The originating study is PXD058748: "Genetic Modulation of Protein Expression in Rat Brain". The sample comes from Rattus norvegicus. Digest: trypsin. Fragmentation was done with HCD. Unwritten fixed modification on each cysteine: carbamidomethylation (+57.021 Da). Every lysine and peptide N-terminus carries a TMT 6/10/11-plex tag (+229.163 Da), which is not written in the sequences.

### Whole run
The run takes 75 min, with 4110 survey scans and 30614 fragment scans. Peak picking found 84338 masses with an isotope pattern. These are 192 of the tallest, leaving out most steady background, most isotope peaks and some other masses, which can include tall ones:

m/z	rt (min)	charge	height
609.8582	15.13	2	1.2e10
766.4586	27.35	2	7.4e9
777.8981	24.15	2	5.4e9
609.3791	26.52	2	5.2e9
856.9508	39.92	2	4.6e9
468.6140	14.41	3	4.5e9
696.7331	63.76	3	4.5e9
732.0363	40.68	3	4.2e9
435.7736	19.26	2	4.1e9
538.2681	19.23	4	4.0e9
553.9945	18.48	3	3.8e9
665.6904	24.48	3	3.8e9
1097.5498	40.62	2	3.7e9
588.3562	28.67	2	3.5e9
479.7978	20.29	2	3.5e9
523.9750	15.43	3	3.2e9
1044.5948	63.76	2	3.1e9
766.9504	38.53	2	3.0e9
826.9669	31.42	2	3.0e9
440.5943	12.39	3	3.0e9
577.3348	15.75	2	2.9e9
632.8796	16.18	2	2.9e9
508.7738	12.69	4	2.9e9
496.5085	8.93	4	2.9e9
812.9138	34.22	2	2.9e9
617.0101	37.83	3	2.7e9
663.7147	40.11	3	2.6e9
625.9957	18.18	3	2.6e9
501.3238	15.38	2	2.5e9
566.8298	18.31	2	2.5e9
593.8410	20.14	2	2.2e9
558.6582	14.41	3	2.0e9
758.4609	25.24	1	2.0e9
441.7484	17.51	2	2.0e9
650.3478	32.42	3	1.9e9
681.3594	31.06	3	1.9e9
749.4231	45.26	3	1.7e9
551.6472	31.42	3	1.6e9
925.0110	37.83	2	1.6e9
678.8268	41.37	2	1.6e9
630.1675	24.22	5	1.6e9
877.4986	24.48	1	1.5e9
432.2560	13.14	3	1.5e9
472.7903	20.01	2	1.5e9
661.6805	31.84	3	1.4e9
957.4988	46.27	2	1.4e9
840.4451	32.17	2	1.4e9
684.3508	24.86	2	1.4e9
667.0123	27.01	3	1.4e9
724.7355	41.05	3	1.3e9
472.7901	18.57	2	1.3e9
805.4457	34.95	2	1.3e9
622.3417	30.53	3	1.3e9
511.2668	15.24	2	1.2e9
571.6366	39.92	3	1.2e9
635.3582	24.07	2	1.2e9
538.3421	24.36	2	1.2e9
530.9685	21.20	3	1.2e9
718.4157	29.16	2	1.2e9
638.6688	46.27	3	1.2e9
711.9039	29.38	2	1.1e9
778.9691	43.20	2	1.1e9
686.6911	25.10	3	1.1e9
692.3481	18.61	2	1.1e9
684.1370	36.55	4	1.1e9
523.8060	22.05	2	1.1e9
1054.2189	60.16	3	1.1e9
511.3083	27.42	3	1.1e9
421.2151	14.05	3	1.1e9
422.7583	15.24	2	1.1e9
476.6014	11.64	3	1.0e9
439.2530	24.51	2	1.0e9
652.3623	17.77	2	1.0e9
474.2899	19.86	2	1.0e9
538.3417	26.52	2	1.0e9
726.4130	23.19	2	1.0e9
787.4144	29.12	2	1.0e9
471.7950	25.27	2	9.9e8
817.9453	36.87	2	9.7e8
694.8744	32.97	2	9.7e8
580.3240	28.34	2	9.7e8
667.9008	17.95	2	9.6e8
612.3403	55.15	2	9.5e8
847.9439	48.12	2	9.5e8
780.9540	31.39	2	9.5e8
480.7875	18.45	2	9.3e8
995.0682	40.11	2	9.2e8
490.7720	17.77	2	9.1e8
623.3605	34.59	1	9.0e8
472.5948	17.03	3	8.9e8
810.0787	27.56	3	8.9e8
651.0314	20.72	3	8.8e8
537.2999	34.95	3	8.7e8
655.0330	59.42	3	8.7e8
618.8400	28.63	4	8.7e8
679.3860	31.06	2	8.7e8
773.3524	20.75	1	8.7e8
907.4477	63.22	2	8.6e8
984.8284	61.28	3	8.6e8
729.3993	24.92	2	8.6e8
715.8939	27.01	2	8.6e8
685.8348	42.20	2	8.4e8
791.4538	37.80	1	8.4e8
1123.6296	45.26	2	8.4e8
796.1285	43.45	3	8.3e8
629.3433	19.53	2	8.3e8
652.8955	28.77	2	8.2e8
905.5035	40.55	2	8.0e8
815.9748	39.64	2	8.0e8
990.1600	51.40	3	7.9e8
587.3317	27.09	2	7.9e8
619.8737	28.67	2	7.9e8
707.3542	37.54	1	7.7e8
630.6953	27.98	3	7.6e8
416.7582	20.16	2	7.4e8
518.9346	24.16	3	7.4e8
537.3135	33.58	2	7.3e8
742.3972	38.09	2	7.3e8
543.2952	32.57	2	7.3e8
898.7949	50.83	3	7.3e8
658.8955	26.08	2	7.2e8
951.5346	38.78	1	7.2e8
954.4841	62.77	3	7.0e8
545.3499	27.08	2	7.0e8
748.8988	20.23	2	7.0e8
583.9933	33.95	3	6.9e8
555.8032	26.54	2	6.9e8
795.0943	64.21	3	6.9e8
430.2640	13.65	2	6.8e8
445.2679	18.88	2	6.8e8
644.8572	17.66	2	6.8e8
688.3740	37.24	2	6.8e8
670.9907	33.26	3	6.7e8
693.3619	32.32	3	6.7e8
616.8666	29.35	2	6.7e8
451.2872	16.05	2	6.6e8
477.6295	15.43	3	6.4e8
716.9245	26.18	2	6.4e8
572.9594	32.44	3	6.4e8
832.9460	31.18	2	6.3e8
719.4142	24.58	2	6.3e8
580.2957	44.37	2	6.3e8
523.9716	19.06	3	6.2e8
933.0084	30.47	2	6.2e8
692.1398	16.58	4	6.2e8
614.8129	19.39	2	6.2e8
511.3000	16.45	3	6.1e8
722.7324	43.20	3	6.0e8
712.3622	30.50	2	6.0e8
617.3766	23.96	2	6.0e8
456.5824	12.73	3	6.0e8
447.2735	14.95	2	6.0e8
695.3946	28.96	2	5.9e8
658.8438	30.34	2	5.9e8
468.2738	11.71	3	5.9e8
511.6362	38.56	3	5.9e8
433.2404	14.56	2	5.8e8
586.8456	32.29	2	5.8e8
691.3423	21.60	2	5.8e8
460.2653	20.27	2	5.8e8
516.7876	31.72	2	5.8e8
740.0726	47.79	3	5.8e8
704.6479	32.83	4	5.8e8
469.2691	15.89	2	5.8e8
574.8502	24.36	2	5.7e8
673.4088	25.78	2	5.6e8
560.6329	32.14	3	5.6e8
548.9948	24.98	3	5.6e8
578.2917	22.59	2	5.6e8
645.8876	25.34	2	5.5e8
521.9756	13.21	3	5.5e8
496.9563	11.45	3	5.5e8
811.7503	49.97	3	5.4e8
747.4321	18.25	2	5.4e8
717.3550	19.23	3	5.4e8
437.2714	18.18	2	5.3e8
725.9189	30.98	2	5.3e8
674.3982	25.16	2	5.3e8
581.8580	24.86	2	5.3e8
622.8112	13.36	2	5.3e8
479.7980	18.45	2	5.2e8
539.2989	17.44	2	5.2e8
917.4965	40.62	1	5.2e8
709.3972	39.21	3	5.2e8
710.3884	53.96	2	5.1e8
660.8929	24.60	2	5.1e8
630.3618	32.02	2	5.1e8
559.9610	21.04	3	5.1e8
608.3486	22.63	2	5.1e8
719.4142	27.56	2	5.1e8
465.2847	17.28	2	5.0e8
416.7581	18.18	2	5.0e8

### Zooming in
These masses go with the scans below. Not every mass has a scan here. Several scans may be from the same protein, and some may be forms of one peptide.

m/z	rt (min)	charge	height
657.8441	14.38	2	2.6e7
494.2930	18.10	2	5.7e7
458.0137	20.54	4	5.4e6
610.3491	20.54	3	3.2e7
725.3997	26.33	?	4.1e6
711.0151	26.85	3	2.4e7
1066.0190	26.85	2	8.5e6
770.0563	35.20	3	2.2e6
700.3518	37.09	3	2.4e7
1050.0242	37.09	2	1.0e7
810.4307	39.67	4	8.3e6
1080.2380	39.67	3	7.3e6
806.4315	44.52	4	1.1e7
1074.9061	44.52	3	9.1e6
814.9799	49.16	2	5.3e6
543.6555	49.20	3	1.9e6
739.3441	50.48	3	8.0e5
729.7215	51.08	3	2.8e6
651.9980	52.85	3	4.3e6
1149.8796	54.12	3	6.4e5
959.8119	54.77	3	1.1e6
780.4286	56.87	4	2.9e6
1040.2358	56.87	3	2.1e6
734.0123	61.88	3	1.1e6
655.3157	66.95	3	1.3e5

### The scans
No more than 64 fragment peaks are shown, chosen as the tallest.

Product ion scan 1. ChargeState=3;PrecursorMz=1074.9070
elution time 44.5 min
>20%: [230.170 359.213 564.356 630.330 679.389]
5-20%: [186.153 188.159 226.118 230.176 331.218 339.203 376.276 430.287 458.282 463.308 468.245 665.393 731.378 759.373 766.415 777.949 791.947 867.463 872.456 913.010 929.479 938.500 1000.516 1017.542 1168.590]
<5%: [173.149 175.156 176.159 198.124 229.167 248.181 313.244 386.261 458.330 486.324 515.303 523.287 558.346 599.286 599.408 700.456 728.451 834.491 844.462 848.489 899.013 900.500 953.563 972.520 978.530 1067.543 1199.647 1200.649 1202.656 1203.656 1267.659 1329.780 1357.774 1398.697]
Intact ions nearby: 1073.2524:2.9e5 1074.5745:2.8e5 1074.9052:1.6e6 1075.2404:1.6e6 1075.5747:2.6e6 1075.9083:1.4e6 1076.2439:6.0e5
Matched peaks:
376.276	y1+ +K
463.308	y2+ +S
564.356	y3+ +T
679.389	y4+ +D
766.415	y5+ +S
867.463	y6+ +T
938.500	y7+ +A
1067.543	y8+ +E
1168.590	y9+ +T
1267.659	y10+ +V
1398.697	y11+ +M
359.213	b1+ +E
458.282	b2+ +V
515.303	b3+ +G
630.330	b4+ +D
759.373	b5+ +E
872.456	b6+ +L
929.479	b7+ +G
1000.516	b8+ +A
1357.774	b9+ +K
791.947	b11++ +PQ
848.489	b12++ +L
913.010	b13++ +E
978.530	b14++ +M
331.218	a1+
430.287	a2+
731.378	a5+
844.462	a6+
972.520	a8+
1329.780	a9+
198.124	int(PQ-CO)
226.118	int(PQ)
339.203	int(PQL)
468.245	int(PQLE)
486.324	int(GAK)
599.286	int(PQLEM)
599.408	int(LGAK)
230.170	intact tag
Candidates:
1) EVGDELGAKPQLEMVTEATSDTSK (near certain)
Protein: Lon protease homolog, mitochondrial (Lonp1, Q924S5)

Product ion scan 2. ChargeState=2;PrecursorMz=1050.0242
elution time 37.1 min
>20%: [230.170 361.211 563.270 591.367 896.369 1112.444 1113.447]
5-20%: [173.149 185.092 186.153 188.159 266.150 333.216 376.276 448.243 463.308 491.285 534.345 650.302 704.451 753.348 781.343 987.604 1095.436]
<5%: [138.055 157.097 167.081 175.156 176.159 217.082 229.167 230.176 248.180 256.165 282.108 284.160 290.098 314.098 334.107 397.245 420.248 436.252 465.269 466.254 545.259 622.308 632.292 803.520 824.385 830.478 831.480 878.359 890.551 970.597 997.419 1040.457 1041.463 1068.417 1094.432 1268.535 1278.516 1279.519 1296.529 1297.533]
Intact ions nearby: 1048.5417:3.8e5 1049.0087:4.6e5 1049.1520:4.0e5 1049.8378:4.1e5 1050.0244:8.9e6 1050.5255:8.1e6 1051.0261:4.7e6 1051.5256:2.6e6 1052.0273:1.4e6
Matched peaks:
376.276	y1+ +K
463.308	y2+ +S
534.345	y3+ +A
591.367	y4+ +G
704.451	y5+ +L
803.520	y6+ +V
890.551	y7+ +S
987.604	y8+ +P
361.211	b1+ +M
448.243	b2+ +S
563.270	b3+ +D
650.302	b4+ +S
781.343	b5+ +M
896.369	b6+ +D
997.419	b7+ +T
1112.444	b8+ +D
1296.529	b10+ +PS
545.259	b3-H2O+
632.292	b4-H2O+
878.359	b6-H2O+
1094.432	b8-H2O+
1278.516	b10-H2O+
333.216	a1+
420.248	a2+
622.308	a4+
753.348	a5+
1268.535	a10+
157.097	int(PS-CO)
167.081	int(PS-H2O)
185.092	int(PS)
217.082	int(DT)
266.150	int(PSV-H2O)
284.160	int(PSV)
290.098	int(SDS)
334.107	int(DSM)
397.245	int(PSVL)
230.170	intact tag
1095.436	b8-H2O+ iso1
1113.447	b8+ iso1
1279.519	b10-H2O+ iso1
1297.533	b10+ iso1
Candidates:
1) MSDSMDTDPSVLGASK (near certain)
Protein: Ras-related protein Rab-3B (Rab3b, Q63941)

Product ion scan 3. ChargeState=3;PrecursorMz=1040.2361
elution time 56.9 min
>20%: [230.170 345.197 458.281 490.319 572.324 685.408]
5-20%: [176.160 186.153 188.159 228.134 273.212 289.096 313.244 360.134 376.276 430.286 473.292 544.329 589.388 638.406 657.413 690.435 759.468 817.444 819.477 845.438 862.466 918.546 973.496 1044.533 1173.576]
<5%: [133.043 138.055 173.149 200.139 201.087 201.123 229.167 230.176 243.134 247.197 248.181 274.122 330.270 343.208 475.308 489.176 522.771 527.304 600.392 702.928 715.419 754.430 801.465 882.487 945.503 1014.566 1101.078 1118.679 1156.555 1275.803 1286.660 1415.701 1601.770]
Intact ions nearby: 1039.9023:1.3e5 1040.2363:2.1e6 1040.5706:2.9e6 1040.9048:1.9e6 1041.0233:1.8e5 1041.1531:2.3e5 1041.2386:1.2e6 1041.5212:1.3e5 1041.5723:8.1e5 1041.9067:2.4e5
Matched peaks:
376.276	y1+ +K
490.319	y2+ +N
589.388	y3+ +V
690.435	y4+ +T
819.477	y5+ +E
918.546	y6+ +V
1275.803	y7+ +K
638.406	y7++
702.928	y8++ +E
759.468	y9++ +L
345.197	b1+ +D
458.281	b2+ +L
572.324	b3+ +N
685.408	b4+ +L
845.438	b5+ +C
973.496	b6+ +Q
1044.533	b7+ +A
1173.576	b8+ +E
1286.660	b9+ +L
1415.701	b10+ +E
1601.770	b12+ +AD
1101.078	b15++ +LEK
473.292	y2-NH3+
801.465	y5-H2O+
1156.555	b8-NH3+
430.286	a2+
544.329	a3+
657.413	a4+
817.444	a5+
945.503	a6+
200.139	int(LN-CO)
201.087	int(AE)
201.123	int(TV)
228.134	int(LN)
243.134	int(EL)
274.122	int(LC)
289.096	int(CQ)
360.134	int(CQA)
489.176	int(CQAE)
600.392	int(LEK)
715.419	int(DLEK)
133.043	imm. C(cam)
230.170	intact tag
Candidates:
1) DLNLCQAELEADLEKVETVNK (near certain)
Protein: Sorbin and SH3 domain containing 1 (Sorbs1, A0ABK0LDC1)

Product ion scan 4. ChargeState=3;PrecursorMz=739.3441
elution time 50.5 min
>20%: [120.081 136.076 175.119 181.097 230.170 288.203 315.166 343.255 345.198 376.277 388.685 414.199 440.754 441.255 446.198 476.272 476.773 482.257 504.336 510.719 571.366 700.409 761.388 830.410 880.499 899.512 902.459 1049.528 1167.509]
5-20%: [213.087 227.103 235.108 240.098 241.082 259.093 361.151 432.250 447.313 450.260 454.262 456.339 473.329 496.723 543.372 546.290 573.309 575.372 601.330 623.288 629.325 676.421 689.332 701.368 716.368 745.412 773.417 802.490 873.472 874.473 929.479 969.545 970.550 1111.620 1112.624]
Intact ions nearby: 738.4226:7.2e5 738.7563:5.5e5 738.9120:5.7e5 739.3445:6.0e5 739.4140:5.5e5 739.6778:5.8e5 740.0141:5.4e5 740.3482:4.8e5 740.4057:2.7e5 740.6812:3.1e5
Matched peaks:
175.119	y1+ +R
288.203	y2+ +I
546.290	y4+ +EE
773.417	y6+ +QV
902.459	y7+ +E
1049.528	y8+ +F
345.198	b1+ +D
482.257	b2+ +H
629.325	b3+ +F
315.166	b3++
388.685	b4++ +M[Oxidation]
446.198	b5++ +D
510.719	b6++ +E
1167.509	b7+ +F
454.262	a2+
601.330	a3+
120.081	imm. F
230.170	intact tag
Candidates:
1) DHFM[Oxidation]DEFFEQVEEIR (near certain)
Protein: Syntaxin-1B (Stx1b, P61265)

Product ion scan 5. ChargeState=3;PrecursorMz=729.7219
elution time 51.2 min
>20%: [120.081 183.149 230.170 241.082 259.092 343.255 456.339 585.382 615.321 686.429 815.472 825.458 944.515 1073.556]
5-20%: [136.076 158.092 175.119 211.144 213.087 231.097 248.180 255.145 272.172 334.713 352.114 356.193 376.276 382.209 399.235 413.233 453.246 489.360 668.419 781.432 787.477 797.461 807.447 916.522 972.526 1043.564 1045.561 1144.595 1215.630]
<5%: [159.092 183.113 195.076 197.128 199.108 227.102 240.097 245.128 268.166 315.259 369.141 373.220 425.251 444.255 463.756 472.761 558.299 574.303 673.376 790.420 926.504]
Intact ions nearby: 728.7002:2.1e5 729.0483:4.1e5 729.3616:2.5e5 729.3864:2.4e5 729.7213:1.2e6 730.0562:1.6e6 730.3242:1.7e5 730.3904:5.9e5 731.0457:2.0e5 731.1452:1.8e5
Matched peaks:
175.119	y1+ +R
272.172	y2+ +P
373.220	y3+ +T
444.255	y4+ +A
558.299	y5+ +N
615.321	y6+ +G
825.458	y8+ +PL
413.233	y8++
972.526	y9+ +F
1043.564	y10+ +A
343.255	b1+ +L
456.339	b2+ +L
585.382	b3+ +E
686.429	b4+ +T
815.472	b5+ +E
944.515	b6+ +E
1073.556	b7+ +E
1144.595	b8+ +A
1215.630	b9+ +A
158.092	y1-NH3+
255.145	y2-NH3+
356.193	y3-NH3+
807.447	y8-H2O+
668.419	b4-H2O+
797.461	b5-H2O+
926.504	b6-H2O+
315.259	a1+
787.477	a5+
916.522	a6+
1045.561	a7+
183.149	int(PL-CO)
199.108	int(TP)
211.144	int(PL)
213.087	int(ET-H2O)
231.097	int(ET)
241.082	int(EE-H2O)
245.128	int(FP)
259.092	int(EE)
268.166	int(PLG)
382.209	int(PLGN)
453.246	int(PLGNA)
120.081	imm. F
230.170	intact tag
Candidates:
1) LLETEEEAAFPLGNATPR (near certain)
Protein: Amine oxidase [copper-containing] 3 (Aoc3, O08590)

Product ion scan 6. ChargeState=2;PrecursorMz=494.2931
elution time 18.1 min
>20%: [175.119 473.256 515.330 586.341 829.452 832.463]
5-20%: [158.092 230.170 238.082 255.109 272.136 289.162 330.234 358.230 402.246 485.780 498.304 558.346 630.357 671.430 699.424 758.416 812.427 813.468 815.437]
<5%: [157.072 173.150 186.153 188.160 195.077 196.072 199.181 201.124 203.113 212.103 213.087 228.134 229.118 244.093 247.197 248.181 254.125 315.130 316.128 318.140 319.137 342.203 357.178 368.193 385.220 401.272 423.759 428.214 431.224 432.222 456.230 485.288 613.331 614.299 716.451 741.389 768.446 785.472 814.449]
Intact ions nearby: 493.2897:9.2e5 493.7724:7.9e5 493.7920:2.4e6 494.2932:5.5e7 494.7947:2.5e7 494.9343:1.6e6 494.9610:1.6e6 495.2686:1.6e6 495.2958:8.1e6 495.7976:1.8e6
Matched peaks: none
Candidates: none found

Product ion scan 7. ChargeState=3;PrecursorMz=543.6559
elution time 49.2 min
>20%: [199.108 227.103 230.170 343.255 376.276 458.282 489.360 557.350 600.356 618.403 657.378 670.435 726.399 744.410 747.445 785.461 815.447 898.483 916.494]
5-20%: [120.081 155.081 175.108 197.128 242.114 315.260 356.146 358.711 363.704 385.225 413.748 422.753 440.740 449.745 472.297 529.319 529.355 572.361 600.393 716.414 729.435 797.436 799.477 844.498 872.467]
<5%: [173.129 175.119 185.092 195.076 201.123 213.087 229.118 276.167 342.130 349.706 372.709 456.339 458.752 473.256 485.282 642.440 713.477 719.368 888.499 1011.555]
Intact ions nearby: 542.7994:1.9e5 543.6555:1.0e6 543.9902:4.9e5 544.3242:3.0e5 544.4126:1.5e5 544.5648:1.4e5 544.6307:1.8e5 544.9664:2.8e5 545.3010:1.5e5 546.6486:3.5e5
Matched peaks:
376.276	y1+ +K
489.360	y2+ +L
618.403	y3+ +E
747.445	y4+ +E
844.498	y5+ +P
422.753	y5++
343.255	b1+ +I
458.282	b2+ +D
557.350	b3+ +V
670.435	b4+ +L
785.461	b5+ +D
1011.555	b7+ +PE
600.393	y3-H2O+
729.435	y4-H2O+
413.748	y5-H2O++
315.260	a1+
529.355	a3+
642.440	a4+
185.092	int(DP-CO)
199.108	int(PE-CO)
201.123	int(LD-CO)
213.087	int(DP)
227.103	int(PE)
229.118	int(LD)
342.130	int(DPE)
356.146	int(PEE)
230.170	intact tag
Candidates:
1) IDVLDPEELK (near certain)
Protein: RGD1562502 protein (RGD1562502, B2RYV5)

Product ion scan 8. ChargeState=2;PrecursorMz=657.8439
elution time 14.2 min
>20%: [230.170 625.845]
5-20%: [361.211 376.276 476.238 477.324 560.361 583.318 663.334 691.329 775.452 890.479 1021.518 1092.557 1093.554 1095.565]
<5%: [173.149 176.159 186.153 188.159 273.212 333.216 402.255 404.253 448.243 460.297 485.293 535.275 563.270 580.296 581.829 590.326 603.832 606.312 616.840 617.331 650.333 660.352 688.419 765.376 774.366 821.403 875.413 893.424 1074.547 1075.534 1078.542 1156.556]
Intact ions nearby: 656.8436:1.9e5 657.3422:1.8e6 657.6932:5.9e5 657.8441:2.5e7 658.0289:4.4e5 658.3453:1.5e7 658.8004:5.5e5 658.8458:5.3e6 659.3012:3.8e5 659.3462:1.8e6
Matched peaks:
376.276	y1+ +K
477.324	y2+ +T
361.211	b1+ +M
476.238	b2+ +D
563.270	b3+ +S
691.329	b4+ +Q
460.297	y2-NH3+
560.361	y3-CH4SO+
688.419	y4-CH4SO+
775.452	y5-CH4SO+
890.479	y6-CH4SO+
774.366	b5-CH4SO+
875.413	b6-CH4SO+
333.216	a1+
448.243	a2+
535.275	a3+
663.334	a4+
625.845	precursor-CH4SO++
230.170	intact tag
Candidates:
1) MDSQM[Oxidation]TK (near certain)
Protein: Syntaxin-1B (Stx1b, P61265)

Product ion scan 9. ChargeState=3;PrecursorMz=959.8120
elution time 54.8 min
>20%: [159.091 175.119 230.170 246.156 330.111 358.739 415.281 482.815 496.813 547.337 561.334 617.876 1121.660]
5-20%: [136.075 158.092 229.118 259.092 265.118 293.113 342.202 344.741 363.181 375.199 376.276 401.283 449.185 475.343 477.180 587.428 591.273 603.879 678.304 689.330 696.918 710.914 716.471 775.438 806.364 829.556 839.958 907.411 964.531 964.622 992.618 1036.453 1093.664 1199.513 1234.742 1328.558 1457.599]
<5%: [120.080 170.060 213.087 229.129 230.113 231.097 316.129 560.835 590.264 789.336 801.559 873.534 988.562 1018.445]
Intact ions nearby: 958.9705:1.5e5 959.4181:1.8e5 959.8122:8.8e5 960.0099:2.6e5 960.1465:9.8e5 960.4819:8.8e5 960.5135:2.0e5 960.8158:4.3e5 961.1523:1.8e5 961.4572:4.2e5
Matched peaks:
175.119	y1+ +R
246.156	y2+ +A
375.199	y3+ +E
591.273	y5+ +SE
678.304	y6+ +S
806.364	y7+ +Q
907.411	y8+ +T
1036.453	y9+ +E
1199.513	y10+ +Y
1328.558	y11+ +E
1457.599	y12+ +E
587.428	b1+ +K
716.471	b2+ +E
358.739	b2++
829.556	b3+ +L
415.281	b3++
992.618	b4+ +Y
496.813	b4++
1121.660	b5+ +E
561.334	b5++
1234.742	b6+ +L
617.876	b6++
710.914	b7++ +W
775.438	b8++ +E
839.958	b9++ +E
158.092	y1-NH3+
229.129	y2-NH3+
789.336	y7-NH3+
1018.445	y9-H2O+
801.559	a3+
964.622	a4+
1093.664	a5+
213.087	int(ET-H2O)
230.113	int(TQ)
231.097	int(ET)
259.092	int(EE)
265.118	int(YE-CO)
293.113	int(YE)
316.129	int(WE)
136.075	imm. Y
159.091	imm. W
230.170	intact tag
Candidates:
1) KELYELWEEYETQSSEEAR (near certain)
Protein: 5'-deoxynucleotidase HDDC2 (Hddc2, A6JUR8)

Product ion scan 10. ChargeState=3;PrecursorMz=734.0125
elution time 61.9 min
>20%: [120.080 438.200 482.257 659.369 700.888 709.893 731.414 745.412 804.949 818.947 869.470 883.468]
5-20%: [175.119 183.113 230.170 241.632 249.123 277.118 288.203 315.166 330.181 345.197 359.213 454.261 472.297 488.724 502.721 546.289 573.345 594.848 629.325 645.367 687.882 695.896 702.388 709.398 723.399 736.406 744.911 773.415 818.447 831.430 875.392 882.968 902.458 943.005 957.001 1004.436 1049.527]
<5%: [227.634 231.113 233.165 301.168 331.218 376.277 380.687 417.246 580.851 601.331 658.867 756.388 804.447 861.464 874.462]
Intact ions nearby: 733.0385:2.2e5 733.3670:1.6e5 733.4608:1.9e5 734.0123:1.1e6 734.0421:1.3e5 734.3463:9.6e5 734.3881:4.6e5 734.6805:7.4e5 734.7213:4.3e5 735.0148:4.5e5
Compared with scan 4, the neutral mass is about 15.99 Da lighter. Recurring here: that scan's b3+, b3++, y1+, y2+, y4+, y6+, y7+ and y8+. Shifted by that mass, divided by the ion's charge: scan 4's b4++ to 380.687, b5++ to 438.200, b6++ to 502.721.
Matched peaks:
175.119	y1+ +R
288.203	y2+ +I
417.246	y3+ +E
546.289	y4+ +E
773.415	y6+ +QV
902.458	y7+ +E
1049.527	y8+ +F
345.197	b1+ +D
482.257	b2+ +H
241.632	b2++
629.325	b3+ +F
315.166	b3++
380.687	b4++ +M
875.392	b5+ +D
438.200	b5++
1004.436	b6+ +E
502.721	b6++
756.388	y6-NH3+
454.261	a2+
601.331	a3+
120.080	imm. F
230.170	intact tag
Candidates:
1) DHFMDEFFEQVEEIR (near certain)
Protein: Syntaxin-1B (Stx1b, P61265)

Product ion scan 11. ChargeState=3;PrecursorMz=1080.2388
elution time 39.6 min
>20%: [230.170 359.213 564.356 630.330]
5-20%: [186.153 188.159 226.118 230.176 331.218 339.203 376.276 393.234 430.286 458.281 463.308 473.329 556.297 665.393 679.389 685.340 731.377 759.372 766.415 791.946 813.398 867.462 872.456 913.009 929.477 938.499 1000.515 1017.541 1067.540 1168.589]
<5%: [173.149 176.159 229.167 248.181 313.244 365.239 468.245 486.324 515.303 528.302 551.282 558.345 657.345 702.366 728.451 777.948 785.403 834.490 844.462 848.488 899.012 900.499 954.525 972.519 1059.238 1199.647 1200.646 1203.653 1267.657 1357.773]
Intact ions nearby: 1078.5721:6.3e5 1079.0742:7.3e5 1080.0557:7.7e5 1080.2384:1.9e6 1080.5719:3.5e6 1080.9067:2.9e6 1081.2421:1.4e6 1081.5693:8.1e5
Compared with scan 1, the neutral mass is about 16.00 Da heavier. Shared peaks include scan 1's y3+, y4+, y5+, y6+, y7+, y8+, y9+ and y10+.
Matched peaks:
376.276	y1+ +K
463.308	y2+ +S
564.356	y3+ +T
679.389	y4+ +D
766.415	y5+ +S
867.462	y6+ +T
938.499	y7+ +A
1067.540	y8+ +E
1168.589	y9+ +T
1267.657	y10+ +V
359.213	b1+ +E
458.281	b2+ +V
515.303	b3+ +G
630.330	b4+ +D
759.372	b5+ +E
872.456	b6+ +L
929.477	b7+ +G
1000.515	b8+ +A
1357.773	b9+ +K
791.946	b11++ +PQ
848.488	b12++ +L
913.009	b13++ +E
331.218	a1+
430.286	a2+
731.377	a5+
844.462	a6+
972.519	a8+
226.118	int(PQ)
339.203	int(PQL)
468.245	int(PQLE)
486.324	int(GAK)
230.170	intact tag
Candidates:
1) EVGDELGAKPQLEM[Oxidation]VTEATSDTSK (near certain)
Protein: Lon protease homolog, mitochondrial (Lonp1, Q924S5)

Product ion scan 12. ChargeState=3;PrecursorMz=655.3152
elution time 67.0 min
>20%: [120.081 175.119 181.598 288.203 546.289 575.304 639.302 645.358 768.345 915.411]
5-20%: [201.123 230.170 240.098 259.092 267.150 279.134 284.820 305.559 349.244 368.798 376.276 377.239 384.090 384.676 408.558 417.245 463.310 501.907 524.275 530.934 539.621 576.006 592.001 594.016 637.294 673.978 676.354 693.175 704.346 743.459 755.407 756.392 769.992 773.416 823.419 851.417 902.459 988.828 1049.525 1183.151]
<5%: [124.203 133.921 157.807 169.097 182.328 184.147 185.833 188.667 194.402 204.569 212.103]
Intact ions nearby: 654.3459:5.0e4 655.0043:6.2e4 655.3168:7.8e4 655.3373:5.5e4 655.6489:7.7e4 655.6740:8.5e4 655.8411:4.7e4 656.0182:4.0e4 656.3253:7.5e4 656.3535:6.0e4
Relative to scan 4, the neutral mass is about 252.09 Da lighter. Recurring here: that scan's y1+, y2+, y4+, y6+, y7+ and y8+. Moved by the same mass: scan 4's b3+ to 377.239 (b1+ here), b7+ to 915.411 (b5+ here).
Matched peaks:
175.119	y1+ +R
288.203	y2+ +I
417.245	y3+ +E
546.289	y4+ +E
645.358	y5+ +V
773.416	y6+ +Q
902.459	y7+ +E
1049.525	y8+ +F
377.239	b1+ +F
524.275	b2+ +M[Oxidation]
639.302	b3+ +D
768.345	b4+ +E
915.411	b5+ +F
755.407	y6-H2O+
756.392	y6-NH3+
575.304	b3-CH4SO+
704.346	b4-CH4SO+
851.417	b5-CH4SO+
349.244	a1+
259.092	int(EE)
120.081	imm. F
230.170	intact tag
Candidates:
1) FM[Oxidation]DEFFEQVEEIR (near certain)
Protein: Syntaxin-1B (Stx1b, P61265) (or a close relative)

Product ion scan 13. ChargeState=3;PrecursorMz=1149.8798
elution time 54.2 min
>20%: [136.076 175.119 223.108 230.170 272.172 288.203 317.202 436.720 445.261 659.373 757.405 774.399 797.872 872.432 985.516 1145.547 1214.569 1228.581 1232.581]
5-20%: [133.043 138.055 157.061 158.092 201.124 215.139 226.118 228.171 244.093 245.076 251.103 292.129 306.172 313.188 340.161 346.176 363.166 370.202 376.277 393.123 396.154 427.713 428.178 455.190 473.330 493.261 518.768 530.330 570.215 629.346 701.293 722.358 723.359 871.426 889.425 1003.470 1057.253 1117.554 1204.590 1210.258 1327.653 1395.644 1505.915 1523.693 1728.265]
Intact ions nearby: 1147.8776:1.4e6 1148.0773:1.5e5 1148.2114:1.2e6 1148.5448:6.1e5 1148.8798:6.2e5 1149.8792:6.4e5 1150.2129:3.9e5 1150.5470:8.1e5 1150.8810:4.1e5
Matched peaks:
175.119	y1+ +R
288.203	y2+ +L
530.330	y4+ +LE
659.373	y5+ +E
774.399	y6+ +D
889.425	y7+ +D
1003.470	y8+ +N
1228.581	y10+ +PQ
1327.653	y11+ +V
317.202	b1+ +S
445.261	b2+ +Q
629.346	b4+ +PS
757.405	b5+ +Q
872.432	b6+ +D
985.516	b7+ +L
1145.547	b8+ +C
1232.581	b9+ +S
1395.644	b10+ +Y
1523.693	b11+ +Q
158.092	y1-NH3+
1214.569	b9-H2O+
1117.554	a8+
1204.590	a9+
223.108	int(SY-CO)
226.118	int(QP)
244.093	int(QD)
245.076	int(DE)
251.103	int(SY)
292.129	int(YQ)
313.188	int(QAL)
340.161	int(PQN)
363.166	int(YQA)
428.178	int(PSQD)
455.190	int(PQND)
570.215	int(PQNDD)
701.293	int(PSQDLC)
133.043	imm. C(cam)
136.076	imm. Y
230.170	intact tag
Candidates:
1) SQPSQDLCSYQALYSYVPQNDDELELR (near certain)
Protein: Sorbin and SH3 domain containing 1 (Sorbs1, A0ABK0LDC1)

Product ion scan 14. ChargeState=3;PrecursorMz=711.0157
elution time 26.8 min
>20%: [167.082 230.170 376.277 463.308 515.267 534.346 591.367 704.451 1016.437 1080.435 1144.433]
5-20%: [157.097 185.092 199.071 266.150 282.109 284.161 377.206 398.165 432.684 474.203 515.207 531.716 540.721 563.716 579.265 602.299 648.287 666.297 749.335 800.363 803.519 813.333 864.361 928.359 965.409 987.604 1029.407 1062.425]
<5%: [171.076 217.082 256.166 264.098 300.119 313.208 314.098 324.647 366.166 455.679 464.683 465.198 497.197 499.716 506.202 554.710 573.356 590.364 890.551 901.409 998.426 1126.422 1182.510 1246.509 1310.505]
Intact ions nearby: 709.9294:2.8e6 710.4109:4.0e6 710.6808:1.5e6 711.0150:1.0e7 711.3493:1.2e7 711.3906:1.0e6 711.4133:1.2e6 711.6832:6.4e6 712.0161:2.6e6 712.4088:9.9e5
Against scan 2, the neutral mass is about 31.99 Da heavier. The peaks in common include that scan's y1+, y2+, y3+, y4+, y5+, y6+, y7+ and y8+. Shifted by that mass: scan 2's b5+ to 813.333, b6+ to 928.359, b7+ to 1029.407, b8+ to 1144.433.
Matched peaks:
376.277	y1+ +K
463.308	y2+ +S
534.346	y3+ +A
591.367	y4+ +G
704.451	y5+ +L
803.519	y6+ +V
890.551	y7+ +S
987.604	y8+ +P
377.206	b1+ +M[Oxidation]
579.265	b3+ +SD
666.297	b4+ +S
813.333	b5+ +M[Oxidation]
928.359	b6+ +D
1029.407	b7+ +T
1144.433	b8+ +D
573.356	y4-H2O+
515.267	b3-CH4SO+
602.299	b4-CH4SO+
648.287	b4-H2O+
749.335	b5-CH4SO+
864.361	b6-CH4SO+
965.409	b7-CH4SO+
1080.435	b8-CH4SO+
1126.422	b8-H2O+
1310.505	b10-H2O+
157.097	int(PS-CO)
167.082	int(PS-H2O)
185.092	int(PS)
199.071	int(DT-H2O)
217.082	int(DT)
266.150	int(PSV-H2O)
282.109	int(DPS-H2O)
284.161	int(PSV)
300.119	int(DPS)
230.170	intact tag
Candidates:
1) M[Oxidation]SDSM[Oxidation]DTDPSVLGASK (near certain)
Protein: Ras-related protein Rab-3B (Rab3b, Q63941)

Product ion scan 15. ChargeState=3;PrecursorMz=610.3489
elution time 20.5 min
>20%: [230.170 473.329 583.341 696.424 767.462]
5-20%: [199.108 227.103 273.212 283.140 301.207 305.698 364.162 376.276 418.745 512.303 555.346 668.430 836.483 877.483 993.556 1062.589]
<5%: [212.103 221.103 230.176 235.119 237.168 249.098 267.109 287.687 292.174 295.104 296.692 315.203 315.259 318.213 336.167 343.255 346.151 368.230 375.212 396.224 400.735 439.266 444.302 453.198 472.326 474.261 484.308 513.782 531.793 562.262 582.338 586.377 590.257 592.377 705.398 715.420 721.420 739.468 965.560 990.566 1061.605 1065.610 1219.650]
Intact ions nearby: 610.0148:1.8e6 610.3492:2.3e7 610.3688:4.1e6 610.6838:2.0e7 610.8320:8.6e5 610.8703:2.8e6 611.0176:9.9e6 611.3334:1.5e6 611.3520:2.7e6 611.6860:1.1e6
Matched peaks:
376.276	y1+ +K
473.329	y2+ +P
237.168	y2++
305.698	y3++ +H
836.483	y5+ +PE
418.745	y5++
531.793	y7++ +PE
301.207	b1+ +A
512.303	b3+ +PN
583.341	b4+ +A
696.424	b5+ +L
767.462	b6+ +A
993.556	b8+ +PE
1219.650	b10+ +PE
592.377	y3-H2O+
721.420	y4-H2O+
474.261	y6-H2O++
273.212	a1+
484.308	a3+
555.346	a4+
668.430	a5+
739.468	a6+
965.560	a8+
199.108	int(PE-CO)
212.103	int(PN)
227.103	int(PE)
235.119	int(HP)
249.098	int(EH-H2O)
267.109	int(EH)
283.140	int(PNA)
346.151	int(PEH-H2O)
364.162	int(PEH)
396.224	int(PNAL)
453.198	int(PEPE)
590.257	int(PEPEH)
230.170	intact tag
Candidates:
1) APNALAPEPEHPK (near certain)
Protein: Adenylate kinase 2, mitochondrial (Ak2, A6ISG8)

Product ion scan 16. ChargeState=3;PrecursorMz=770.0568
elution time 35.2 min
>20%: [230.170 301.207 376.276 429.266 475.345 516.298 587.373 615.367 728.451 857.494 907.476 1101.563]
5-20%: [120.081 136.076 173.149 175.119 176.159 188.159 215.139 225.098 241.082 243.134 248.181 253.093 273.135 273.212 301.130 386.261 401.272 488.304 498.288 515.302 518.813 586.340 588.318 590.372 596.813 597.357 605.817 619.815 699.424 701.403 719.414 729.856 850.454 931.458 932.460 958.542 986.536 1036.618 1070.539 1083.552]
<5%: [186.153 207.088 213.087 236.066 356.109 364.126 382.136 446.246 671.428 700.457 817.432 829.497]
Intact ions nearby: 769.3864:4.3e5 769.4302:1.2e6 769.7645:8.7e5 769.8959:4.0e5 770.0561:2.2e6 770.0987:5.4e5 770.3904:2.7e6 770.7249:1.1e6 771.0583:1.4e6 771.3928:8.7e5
Matched peaks:
376.276	y1+ +K
475.345	y2+ +V
590.372	y3+ +D
719.414	y4+ +E
850.454	y5+ +M
907.476	y6+ +G
1070.539	y7+ +Y
301.207	b1+ +A
429.266	b2+ +Q
516.298	b3+ +S
615.367	b4+ +V
728.451	b5+ +L
857.494	b6+ +E
986.536	b7+ +E
1101.563	b8+ +D
619.815	b9++ +H
729.856	b11++ +YG
701.403	y4-H2O+
498.288	b3-H2O+
597.357	b4-H2O+
1083.552	b8-H2O+
273.212	a1+
401.272	a2+
488.304	a3+
587.373	a4+
700.457	a5+
829.497	a6+
958.542	a7+
215.139	int(LE-CO)
225.098	int(DH-CO)
243.134	int(LE)
253.093	int(DH)
273.135	int(HY-CO)
301.130	int(HY)
364.126	int(EDH-H2O)
382.136	int(EDH)
136.076	imm. Y
230.170	intact tag
Candidates:
1) AQSVLEEDHYGMEDVK (near certain)
Protein: Lon protease homolog, mitochondrial (Lonp1, Q924S5)

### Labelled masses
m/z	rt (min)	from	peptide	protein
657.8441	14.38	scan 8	MDSQM[Oxidation]TK	Stx1b
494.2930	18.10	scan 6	unassigned	-
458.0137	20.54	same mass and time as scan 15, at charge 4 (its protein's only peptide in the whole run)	APNALAPEPEHPK	Ak2 (rests on one peptide)
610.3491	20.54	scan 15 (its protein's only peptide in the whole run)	APNALAPEPEHPK	Ak2 (rests on one peptide)
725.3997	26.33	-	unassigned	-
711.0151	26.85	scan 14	M[Oxidation]SDSM[Oxidation]DTDPSVLGASK	Rab3b
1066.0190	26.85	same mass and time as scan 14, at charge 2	M[Oxidation]SDSM[Oxidation]DTDPSVLGASK	Rab3b
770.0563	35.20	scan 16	AQSVLEEDHYGMEDVK	Lonp1
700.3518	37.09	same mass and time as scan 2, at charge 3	MSDSMDTDPSVLGASK	Rab3b
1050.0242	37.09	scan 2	MSDSMDTDPSVLGASK	Rab3b
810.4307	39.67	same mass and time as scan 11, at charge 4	EVGDELGAKPQLEM[Oxidation]VTEATSDTSK	Lonp1
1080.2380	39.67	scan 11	EVGDELGAKPQLEM[Oxidation]VTEATSDTSK	Lonp1
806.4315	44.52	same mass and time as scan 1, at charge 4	EVGDELGAKPQLEMVTEATSDTSK	Lonp1
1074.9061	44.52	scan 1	EVGDELGAKPQLEMVTEATSDTSK	Lonp1
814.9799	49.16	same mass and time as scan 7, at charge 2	IDVLDPEELK	RGD1562502 protein (B2RYV5)
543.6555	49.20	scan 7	IDVLDPEELK	RGD1562502 protein (B2RYV5)
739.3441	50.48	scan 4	DHFM[Oxidation]DEFFEQVEEIR	Stx1b
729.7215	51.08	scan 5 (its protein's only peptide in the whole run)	LLETEEEAAFPLGNATPR	Aoc3 (rests on one peptide)
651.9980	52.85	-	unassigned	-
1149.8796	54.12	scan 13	SQPSQDLCSYQALYSYVPQNDDELELR	Sorbs1
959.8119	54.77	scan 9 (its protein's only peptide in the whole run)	KELYELWEEYETQSSEEAR	Hddc2 (rests on one peptide)
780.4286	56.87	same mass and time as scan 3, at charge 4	DLNLCQAELEADLEKVETVNK	Sorbs1
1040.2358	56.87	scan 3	DLNLCQAELEADLEKVETVNK	Sorbs1
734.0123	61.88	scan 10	DHFMDEFFEQVEEIR	Stx1b
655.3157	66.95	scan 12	FM[Oxidation]DEFFEQVEEIR	Stx1b (or a close relative)

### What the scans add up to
- Scans 1, 11 and 16: 2 peptides of Lon protease homolog, mitochondrial (Lonp1, Q924S5). These scans cover residues 235-258 and 473-488 of its 950 residues.
- Scans 3 and 13: 2 peptides of Sorbin and SH3 domain containing 1 (Sorbs1, A0ABK0LDC1). These scans cover residues 436-456 and 1558-1584 of its 1623 residues.
- Scans 4, 8, 10 and 12: 3 peptides of Syntaxin-1B (Stx1b, P61265). These scans cover residues 26-40 and 182-188 of its 288 residues. 1 of the peptides could also come from a close relative.